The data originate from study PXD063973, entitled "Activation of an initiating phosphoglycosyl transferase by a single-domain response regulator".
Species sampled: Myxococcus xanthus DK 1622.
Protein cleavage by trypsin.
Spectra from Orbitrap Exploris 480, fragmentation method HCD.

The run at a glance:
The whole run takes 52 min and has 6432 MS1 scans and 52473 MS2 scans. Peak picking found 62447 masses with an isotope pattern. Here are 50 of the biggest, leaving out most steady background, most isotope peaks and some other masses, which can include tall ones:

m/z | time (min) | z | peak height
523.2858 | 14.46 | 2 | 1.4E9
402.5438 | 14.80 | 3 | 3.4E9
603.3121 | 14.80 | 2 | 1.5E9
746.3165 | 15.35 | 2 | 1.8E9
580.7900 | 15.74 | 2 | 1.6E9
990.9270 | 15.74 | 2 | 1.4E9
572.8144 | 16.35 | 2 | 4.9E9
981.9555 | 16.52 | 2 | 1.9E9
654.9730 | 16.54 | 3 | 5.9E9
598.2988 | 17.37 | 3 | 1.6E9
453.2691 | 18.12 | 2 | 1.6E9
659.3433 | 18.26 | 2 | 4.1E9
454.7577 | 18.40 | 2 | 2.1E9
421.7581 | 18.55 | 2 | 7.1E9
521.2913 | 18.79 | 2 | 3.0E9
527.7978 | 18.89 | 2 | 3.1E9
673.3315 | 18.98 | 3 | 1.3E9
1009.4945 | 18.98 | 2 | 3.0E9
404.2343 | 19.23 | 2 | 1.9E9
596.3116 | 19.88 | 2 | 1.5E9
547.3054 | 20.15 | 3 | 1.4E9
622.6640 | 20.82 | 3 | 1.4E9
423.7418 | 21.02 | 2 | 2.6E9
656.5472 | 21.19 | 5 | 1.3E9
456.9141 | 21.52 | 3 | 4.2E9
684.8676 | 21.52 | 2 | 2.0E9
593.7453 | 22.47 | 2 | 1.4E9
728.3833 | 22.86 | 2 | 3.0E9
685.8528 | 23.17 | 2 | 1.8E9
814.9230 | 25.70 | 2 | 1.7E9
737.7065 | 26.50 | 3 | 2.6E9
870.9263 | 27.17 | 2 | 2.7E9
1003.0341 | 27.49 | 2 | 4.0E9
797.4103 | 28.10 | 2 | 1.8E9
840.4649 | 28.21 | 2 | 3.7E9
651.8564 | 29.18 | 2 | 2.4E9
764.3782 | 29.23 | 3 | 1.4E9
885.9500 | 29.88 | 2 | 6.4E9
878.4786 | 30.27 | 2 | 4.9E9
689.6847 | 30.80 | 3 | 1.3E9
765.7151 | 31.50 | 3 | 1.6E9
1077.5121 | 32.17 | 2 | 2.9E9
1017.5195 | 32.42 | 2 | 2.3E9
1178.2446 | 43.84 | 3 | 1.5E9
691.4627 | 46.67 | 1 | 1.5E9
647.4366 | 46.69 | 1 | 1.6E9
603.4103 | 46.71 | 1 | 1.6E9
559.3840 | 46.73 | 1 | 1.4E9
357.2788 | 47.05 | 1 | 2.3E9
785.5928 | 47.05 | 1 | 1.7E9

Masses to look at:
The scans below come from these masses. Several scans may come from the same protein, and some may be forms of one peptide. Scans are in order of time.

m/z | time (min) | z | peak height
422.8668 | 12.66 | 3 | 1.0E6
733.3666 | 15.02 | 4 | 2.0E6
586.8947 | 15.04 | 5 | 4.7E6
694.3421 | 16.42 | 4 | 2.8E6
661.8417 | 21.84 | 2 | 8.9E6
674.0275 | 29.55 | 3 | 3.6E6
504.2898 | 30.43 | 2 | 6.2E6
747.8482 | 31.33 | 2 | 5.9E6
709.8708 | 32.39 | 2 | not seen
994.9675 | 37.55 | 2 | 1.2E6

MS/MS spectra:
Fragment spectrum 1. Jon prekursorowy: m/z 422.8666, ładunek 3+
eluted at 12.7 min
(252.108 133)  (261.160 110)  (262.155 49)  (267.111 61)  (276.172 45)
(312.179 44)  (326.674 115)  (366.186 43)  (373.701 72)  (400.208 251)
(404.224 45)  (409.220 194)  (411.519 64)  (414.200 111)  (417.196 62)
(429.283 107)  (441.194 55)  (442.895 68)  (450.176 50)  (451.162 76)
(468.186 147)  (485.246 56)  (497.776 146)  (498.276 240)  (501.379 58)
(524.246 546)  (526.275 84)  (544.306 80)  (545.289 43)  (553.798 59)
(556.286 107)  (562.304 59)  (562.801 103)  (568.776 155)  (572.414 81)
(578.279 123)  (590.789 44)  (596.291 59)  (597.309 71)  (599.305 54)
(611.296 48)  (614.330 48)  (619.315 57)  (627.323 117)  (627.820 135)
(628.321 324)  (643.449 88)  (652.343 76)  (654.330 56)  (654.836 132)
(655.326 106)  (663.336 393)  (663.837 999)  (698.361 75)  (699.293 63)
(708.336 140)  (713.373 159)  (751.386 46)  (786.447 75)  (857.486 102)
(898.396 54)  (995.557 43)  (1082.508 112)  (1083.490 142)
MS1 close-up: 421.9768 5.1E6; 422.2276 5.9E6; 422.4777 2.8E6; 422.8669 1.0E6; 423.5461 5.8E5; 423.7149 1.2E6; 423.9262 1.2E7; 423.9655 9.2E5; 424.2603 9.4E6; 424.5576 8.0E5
Proposed peptide: NHTDFKDFSR
Match confidence: 99%
Not ruled out: none found
Source protein: Alpha-1,4 glucan phosphorylase (glgP, Q1D055)
Ion assignments: 524.246: y(4), 400.208: y(6)++, 409.220: y(3), 468.186: b(4), 252.108: b(2), 326.674: y(5)++, 451.162: b(4)-NH3, 652.343: y(5), 417.196: parent-NH3+++, 450.176: b(4)-H2O, 262.155: y(2)
Looks chimeric with: IFVAMEHANKDGKPK, 4+, precursor 421.98. Ions: 261.160: b(2), 429.283: y(4), 544.306: y(5), 562.304: b(5), 786.447: y(7), 857.486: y(8)

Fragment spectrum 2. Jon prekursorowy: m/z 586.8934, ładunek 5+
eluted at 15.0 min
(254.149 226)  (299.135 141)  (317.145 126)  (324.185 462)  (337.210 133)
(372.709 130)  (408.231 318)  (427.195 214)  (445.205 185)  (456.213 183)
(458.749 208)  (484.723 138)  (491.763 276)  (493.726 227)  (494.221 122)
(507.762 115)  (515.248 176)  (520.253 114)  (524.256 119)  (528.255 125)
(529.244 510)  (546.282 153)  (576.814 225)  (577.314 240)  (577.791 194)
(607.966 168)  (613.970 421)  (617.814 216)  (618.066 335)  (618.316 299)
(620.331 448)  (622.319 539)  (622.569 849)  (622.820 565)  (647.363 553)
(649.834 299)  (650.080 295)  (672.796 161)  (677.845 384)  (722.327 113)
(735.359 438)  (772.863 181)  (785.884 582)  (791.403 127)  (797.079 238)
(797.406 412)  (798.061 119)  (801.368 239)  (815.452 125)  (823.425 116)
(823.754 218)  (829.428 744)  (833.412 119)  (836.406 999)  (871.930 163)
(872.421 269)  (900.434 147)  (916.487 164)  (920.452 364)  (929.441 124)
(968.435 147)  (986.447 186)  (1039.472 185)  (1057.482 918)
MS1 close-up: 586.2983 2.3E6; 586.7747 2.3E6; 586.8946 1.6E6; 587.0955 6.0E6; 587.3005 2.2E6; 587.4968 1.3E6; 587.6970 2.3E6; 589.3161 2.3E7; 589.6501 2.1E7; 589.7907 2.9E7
Proposed peptide: ASASQPPRPAQPATTDDSGLGHDAASLRR
Match confidence: 90%
Not ruled out: none found
Source protein: Alpha-1,4 glucan phosphorylase (glgP, Q1D055)
Ion assignments: 836.406: y(16)++, 829.428: y(24)+++, 785.884: y(15)++, 647.363: internal PPRPAQ, 620.331: y(12)++, 735.359: y(14)++, 613.970: y(18)+++, 677.845: y(13)++, 920.452: y(18)++, 491.763: y(9)++, 577.314: y(11)++ isotope, 797.079: y(23)+++, 576.814: y(11)++, 427.195: b(5)-H2O, 445.205: b(5), 871.930: y(17)++, 546.282: b(11)++, 299.135: b(4)-H2O, 337.210: y(6)++, 317.145: b(4), 524.256: y(15)+++

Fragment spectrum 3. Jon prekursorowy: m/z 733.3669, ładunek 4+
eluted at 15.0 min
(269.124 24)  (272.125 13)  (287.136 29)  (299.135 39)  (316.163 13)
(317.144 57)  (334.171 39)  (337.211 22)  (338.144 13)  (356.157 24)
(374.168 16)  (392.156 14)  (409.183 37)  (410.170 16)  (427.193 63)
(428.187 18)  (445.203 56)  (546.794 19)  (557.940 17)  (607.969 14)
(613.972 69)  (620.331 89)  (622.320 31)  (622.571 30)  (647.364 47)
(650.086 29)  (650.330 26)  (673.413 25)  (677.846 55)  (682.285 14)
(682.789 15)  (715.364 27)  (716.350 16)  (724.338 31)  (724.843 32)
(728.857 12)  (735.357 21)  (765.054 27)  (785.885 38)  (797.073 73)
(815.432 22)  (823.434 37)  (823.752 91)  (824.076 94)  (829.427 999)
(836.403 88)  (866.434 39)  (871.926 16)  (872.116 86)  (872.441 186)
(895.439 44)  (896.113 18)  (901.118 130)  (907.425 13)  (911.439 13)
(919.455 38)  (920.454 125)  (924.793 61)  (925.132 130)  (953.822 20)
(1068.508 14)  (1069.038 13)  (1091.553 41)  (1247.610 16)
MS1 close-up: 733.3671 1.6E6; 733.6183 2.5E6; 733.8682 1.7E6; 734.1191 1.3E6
The same neutral mass as scan 2, at another charge and at about the same time. Recurring here: scan 2's y(14)++, y(15)++, y(16)++, y(17)++, y(18)++, y(18)+++, y(23)+++ and y(24)+++.
Proposed peptide: ASASQPPRPAQPATTDDSGLGHDAASLRR
Match confidence: 99%
Not ruled out: none found
Source protein: Alpha-1,4 glucan phosphorylase (glgP, Q1D055)
Ion assignments: 829.427: y(24)+++, 925.132: y(27)+++ isotope, 901.118: y(26)+++, 920.454: y(18)++, 620.331: y(12)++, 836.403: y(16)++, 872.116: y(25)+++, 797.073: y(23)+++, 613.972: y(18)+++, 427.193: b(5)-H2O, 924.793: y(27)+++, 317.144: b(4), 445.203: b(5), 677.846: y(13)++, 647.364: internal PPRPAQ, 1091.553: b(11), 299.135: b(4)-H2O, 785.885: y(15)++, 919.455: b(28)+++, 287.136: internal ASQ, 673.413: y(6), 269.124: internal ASQ-H2O, 337.211: y(6)++, 735.357: y(14)++, 953.822: y(28)+++, 557.940: y(16)+++, 871.926: y(17)++, 374.168: internal SASQ, 1068.508: y(21)++, 911.439: y(18)-H2O++, 728.857: parent-H2O++++

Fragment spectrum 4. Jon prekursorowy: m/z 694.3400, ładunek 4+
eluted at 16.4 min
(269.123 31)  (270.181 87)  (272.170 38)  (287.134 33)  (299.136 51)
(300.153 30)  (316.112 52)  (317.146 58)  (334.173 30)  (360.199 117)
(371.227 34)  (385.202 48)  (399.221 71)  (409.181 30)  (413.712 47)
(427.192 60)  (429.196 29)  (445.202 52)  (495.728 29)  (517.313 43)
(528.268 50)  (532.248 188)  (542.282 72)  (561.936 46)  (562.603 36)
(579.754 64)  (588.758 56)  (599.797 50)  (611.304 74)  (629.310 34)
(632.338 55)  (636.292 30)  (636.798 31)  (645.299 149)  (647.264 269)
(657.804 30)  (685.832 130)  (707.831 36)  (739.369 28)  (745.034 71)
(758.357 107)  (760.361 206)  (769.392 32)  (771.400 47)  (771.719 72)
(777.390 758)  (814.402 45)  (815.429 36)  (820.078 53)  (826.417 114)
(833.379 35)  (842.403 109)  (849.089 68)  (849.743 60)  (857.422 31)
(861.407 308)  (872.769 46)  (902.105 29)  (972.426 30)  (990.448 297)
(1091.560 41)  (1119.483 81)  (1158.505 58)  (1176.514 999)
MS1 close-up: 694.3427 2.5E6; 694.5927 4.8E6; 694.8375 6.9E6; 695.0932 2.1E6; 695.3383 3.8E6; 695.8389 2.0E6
Against scan 2, this peptide measures about 156.10 Da lighter. Shared peaks include that scan's b(4) and b(5). Moved by the same mass, divided by the ion's charge: that scan's y(9)++ to 413.712 (y(8)++ here), y(12)++ to 542.282 (y(11)++ here), y(13)++ to 599.797 (y(12)++ here), y(15)++ to 707.831 (y(14)++ here), y(16)++ to 758.357 (y(15)++ here).
Proposed peptide: ASASQPPRPAQPATTDDSGLGHDAASLR
Match confidence: 99%
Not ruled out: none found
Source protein: Alpha-1,4 glucan phosphorylase (glgP, Q1D055)
Ion assignments: 777.390: y(23)+++, 826.417: y(8), 842.403: y(17)++, 758.357: y(15)++, 542.282: y(11)++, 745.034: y(22)+++, 849.089: y(25)+++, 427.192: b(5)-H2O, 317.146: b(4), 632.338: y(6), 820.078: y(24)+++, 445.202: b(5), 299.136: b(4)-H2O, 599.797: y(12)++, 385.202: y(7)++, 413.712: y(8)++, 561.936: y(17)+++, 872.769: y(26)+++, 517.313: y(5), 1091.560: b(11), 707.831: y(14)++, 287.134: internal ASQ, 769.392: y(7), 269.123: internal ASQ-H2O

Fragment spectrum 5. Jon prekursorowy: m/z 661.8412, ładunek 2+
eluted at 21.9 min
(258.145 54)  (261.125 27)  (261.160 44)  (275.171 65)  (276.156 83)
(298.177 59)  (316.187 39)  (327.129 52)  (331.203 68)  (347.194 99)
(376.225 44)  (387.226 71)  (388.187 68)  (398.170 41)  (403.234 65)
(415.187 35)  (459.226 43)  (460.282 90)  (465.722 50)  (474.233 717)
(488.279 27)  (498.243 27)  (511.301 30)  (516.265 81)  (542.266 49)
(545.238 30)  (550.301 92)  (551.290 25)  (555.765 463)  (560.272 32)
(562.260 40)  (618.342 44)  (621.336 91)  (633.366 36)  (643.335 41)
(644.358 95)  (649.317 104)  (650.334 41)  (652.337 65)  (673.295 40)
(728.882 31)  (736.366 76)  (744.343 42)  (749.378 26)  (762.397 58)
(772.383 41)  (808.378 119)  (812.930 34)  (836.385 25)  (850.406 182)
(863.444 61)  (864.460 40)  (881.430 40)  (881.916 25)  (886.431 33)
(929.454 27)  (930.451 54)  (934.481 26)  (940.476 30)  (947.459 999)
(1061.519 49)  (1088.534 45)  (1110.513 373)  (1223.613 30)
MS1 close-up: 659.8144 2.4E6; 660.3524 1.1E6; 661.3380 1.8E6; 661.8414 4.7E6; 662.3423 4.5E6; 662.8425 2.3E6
Proposed peptide: VLYPNDAFQAGK
Match confidence: 99%
Not ruled out: none found
Source protein: Alpha-1,4 glucan phosphorylase (glgP, Q1D055)
Ion assignments: 947.459: y(9), 474.233: y(9)++, 555.765: y(10)++, 1110.513: y(10), 850.406: y(8), 550.301: y(5), 621.336: y(6), 736.366: y(7), 275.171: y(3), 403.234: y(4), 258.145: y(3)-NH3, 327.129: internal PND, 465.722: y(9)-NH3++, 376.225: b(3), 398.170: internal PNDA, 673.295: internal PNDAFQ, 1223.613: y(11), 545.238: internal PNDAF, 929.454: y(9)-H2O, 261.125: internal YP

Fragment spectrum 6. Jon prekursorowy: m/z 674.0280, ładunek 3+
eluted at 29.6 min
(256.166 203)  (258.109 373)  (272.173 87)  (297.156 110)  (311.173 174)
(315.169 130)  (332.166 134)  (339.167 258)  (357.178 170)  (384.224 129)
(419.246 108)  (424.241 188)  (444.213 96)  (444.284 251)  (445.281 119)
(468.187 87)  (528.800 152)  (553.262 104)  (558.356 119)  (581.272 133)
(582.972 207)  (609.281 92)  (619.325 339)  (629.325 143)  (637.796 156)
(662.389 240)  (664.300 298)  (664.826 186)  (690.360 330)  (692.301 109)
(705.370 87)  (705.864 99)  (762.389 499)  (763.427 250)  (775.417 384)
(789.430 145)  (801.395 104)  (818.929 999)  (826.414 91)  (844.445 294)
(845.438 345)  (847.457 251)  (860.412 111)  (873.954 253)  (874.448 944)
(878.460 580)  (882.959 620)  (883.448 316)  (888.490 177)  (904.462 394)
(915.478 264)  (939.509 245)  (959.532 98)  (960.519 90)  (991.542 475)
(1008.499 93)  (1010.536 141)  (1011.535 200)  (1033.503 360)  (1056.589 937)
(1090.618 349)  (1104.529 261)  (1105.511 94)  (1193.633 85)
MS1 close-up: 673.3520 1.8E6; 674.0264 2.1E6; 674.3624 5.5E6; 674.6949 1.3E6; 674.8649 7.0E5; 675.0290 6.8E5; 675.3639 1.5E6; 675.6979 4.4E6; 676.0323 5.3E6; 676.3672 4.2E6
Proposed peptide: AAIQLNDTHPAIGVAELMR
Match confidence: 99%
Not ruled out: none found
Source protein: Alpha-1,4 glucan phosphorylase (glgP, Q1D055)
Ion assignments: 818.929: y(15)++, 874.448: y(16)-NH3++, 1056.589: y(10), 882.959: y(16)++, 762.389: y(14)++, 775.417: y(7), 619.325: y(5), 873.954: y(16)-H2O++, 939.509: y(17)++, 256.166: b(3), 888.490: y(8), 528.800: y(10)++, 1010.536: parent++, 384.224: b(4), 419.246: y(3), 959.532: y(9), 444.213: internal LNDT, 705.370: y(13)++, 468.187: internal NDTH, 1193.633: y(11)
Looks chimeric with: EQVIDTPFGTLK, 2+, precursor 674.36. Ions: 258.109: b(2), 357.178: b(3), 662.389: y(6), 878.460: y(8), 991.542: y(9), 1090.618: y(10)

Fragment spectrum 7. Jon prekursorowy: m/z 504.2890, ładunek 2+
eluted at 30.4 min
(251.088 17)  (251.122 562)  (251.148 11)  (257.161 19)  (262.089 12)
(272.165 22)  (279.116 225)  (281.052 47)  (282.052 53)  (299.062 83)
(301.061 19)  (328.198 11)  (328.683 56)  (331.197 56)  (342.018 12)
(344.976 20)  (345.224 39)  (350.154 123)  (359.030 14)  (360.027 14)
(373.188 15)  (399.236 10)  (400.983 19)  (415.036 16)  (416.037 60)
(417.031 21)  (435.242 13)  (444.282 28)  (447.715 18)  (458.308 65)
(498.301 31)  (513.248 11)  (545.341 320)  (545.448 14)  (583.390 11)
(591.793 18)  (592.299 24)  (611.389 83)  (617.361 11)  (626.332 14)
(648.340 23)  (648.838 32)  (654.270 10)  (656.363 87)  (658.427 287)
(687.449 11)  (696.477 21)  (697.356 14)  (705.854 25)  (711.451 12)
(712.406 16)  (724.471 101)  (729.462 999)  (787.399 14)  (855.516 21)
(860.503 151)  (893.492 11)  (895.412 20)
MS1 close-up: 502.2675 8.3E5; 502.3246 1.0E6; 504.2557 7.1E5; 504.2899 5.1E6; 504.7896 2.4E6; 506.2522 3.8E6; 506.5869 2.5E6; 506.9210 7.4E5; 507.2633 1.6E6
Proposed peptide: FMALSLAVR
Match confidence: 99%
Not ruled out: none found
Source protein: Alpha-1,4 glucan phosphorylase (glgP, Q1D055)
Ion assignments: 729.462: y(7), 251.122: a(2), 545.341: y(5), 658.427: y(6), 279.116: b(2), 860.503: y(8), 350.154: b(3), 458.308: y(4), 345.224: y(3), 257.161: y(2)-NH3, 711.451: y(7)-H2O, 328.198: y(3)-NH3

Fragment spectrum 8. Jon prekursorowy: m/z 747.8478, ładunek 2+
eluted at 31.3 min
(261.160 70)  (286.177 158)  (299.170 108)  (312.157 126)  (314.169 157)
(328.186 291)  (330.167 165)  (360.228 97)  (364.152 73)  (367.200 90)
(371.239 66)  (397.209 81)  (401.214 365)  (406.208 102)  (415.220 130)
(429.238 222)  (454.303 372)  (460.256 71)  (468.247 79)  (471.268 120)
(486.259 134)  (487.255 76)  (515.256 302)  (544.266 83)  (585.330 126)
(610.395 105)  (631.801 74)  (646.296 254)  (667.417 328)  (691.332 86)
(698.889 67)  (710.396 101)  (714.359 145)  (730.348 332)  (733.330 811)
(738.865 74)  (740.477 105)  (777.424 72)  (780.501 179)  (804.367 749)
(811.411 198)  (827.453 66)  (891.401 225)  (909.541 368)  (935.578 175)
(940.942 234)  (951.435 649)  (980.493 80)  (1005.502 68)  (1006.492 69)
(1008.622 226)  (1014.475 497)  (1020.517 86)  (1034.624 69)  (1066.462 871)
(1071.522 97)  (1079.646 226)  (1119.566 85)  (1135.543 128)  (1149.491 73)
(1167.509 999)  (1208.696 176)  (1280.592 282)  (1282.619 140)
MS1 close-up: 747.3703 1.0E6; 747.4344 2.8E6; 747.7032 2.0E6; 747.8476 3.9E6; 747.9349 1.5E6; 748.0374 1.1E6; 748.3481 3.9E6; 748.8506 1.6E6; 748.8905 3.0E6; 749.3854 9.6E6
Proposed peptide: DVLTDFASMNPER
Match confidence: 98%
Not ruled out: none found
Source protein: Alpha-1,4 glucan phosphorylase (glgP, Q1D055)
Ion assignments: 1167.509: y(10), 1066.462: y(9), 733.330: y(6), 804.367: y(7), 951.435: y(8), 401.214: y(3), 515.256: y(4), 328.186: b(3), 1280.592: y(11), 646.296: y(5), 429.238: b(4), 330.167: internal LTD, 312.157: internal LTD-H2O, 691.332: b(6), 544.266: b(5), 631.801: y(11)-H2O++, 364.152: internal TDF, 1149.491: y(10)-H2O
Looks chimeric with: TALEAVEIGGVPIPK, 2+, precursor 747.44. Ions: 286.177: b(3), 415.220: b(4), 454.303: y(4), 486.259: b(5), 610.395: y(6), 667.417: y(7), 780.501: y(8), 827.453: b(8), 909.541: y(9), 1079.646: y(11), 1208.696: y(12)

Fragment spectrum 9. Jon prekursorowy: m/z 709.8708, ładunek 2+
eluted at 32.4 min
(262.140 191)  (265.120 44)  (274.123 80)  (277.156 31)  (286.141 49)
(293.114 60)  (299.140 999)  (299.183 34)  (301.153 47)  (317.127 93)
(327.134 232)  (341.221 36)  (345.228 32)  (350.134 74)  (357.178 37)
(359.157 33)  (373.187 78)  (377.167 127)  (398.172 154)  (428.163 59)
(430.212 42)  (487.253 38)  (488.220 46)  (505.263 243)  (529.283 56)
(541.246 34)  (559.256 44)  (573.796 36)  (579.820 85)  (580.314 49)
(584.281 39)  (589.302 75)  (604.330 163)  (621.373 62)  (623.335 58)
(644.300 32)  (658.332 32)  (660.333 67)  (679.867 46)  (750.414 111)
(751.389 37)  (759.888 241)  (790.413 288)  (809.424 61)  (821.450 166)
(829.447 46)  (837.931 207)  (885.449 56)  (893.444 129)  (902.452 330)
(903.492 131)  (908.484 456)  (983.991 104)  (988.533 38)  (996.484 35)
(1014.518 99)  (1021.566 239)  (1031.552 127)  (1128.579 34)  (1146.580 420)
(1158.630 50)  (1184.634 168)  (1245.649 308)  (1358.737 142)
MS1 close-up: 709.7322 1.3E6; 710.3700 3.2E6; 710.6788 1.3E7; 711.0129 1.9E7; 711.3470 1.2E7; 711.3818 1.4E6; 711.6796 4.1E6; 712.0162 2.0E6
Proposed peptide: AYYLSAEYLLGR
Match confidence: 99%
Not ruled out: none found
Source protein: Alpha-1,4 glucan phosphorylase (glgP, Q1D055)
Ion assignments: 908.484: y(8), 1021.566: y(9), 1184.634: y(10), 821.450: y(7), 398.172: b(3), 750.414: y(6), 621.373: y(5), 345.228: y(3)
Looks chimeric with: YYEGVC[Carbamidomethyl]LVDQLWVKDDK, 3+, precursor 710.68. Ions: 262.140: y(2), 327.134: b(2), 377.167: y(3), 505.263: y(4), 604.330: y(5), 790.413: y(6), 903.492: y(7), 1031.552: y(8), 1146.580: y(9), 1245.649: y(10), 1358.737: y(11)

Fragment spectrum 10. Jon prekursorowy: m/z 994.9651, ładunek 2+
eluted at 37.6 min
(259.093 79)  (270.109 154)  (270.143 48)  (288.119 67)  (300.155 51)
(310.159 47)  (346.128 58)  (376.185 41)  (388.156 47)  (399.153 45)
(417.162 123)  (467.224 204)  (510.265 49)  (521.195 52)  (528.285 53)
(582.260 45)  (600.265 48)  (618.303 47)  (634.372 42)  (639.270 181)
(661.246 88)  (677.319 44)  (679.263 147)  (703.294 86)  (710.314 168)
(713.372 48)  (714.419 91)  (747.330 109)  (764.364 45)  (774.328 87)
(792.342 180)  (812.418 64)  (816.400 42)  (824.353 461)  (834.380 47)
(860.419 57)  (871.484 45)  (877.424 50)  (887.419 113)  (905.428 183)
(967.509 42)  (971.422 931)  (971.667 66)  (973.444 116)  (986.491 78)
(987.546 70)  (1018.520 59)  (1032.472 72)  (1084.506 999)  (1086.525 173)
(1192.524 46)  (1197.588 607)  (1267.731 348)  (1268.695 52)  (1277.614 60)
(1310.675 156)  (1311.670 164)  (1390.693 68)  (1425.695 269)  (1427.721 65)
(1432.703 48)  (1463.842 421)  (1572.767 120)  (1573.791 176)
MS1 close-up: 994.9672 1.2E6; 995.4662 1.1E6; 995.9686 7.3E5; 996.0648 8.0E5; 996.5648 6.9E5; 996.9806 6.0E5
Proposed peptide: ASEEFDLLLFNAGDYER
Match confidence: 99%
Not ruled out: none found
Source protein: Alpha-1,4 glucan phosphorylase (glgP, Q1D055)
Ion assignments: 1084.506: y(9), 971.422: y(8), 1197.588: y(10), 824.353: y(7), 1425.695: y(12), 467.224: y(3), 905.428: b(8), 639.270: y(5), 792.342: b(7), 710.314: y(6), 1311.670: y(11) isotope, 1310.675: y(11), 270.109: b(3)-H2O, 679.263: b(6), 417.162: b(4), 1572.767: y(13), 887.419: b(8)-H2O, 661.246: b(6)-H2O, 774.328: b(7)-H2O, 259.093: internal EE, 288.119: b(3), 1018.520: b(9), 346.128: internal SEE, 399.153: b(4)-H2O, 582.260: y(4), 376.185: internal FDL

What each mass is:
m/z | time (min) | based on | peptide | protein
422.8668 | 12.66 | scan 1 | NHTDFKDFSR | glgP
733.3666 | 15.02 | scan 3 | ASASQPPRPAQPATTDDSGLGHDAASLRR | glgP
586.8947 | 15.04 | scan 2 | ASASQPPRPAQPATTDDSGLGHDAASLRR | glgP
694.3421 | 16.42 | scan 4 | ASASQPPRPAQPATTDDSGLGHDAASLR | glgP
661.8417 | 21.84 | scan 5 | VLYPNDAFQAGK | glgP
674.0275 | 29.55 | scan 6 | AAIQLNDTHPAIGVAELMR | glgP
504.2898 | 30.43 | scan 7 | FMALSLAVR | glgP
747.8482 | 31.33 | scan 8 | DVLTDFASMNPER | glgP
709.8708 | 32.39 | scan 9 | AYYLSAEYLLGR | glgP
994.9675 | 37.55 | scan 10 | ASEEFDLLLFNAGDYER | glgP

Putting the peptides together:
- Scans 1, 2, 3, 4, 5, 6, 7, 8, 9 and 10: 9 peptides of Alpha-1,4 glucan phosphorylase (glgP, Q1D055). These scans cover residues 5-33, 56-64, 86-97, 257-273, 287-298, 323-332, 334-352 and 467-479 of its 834 residues.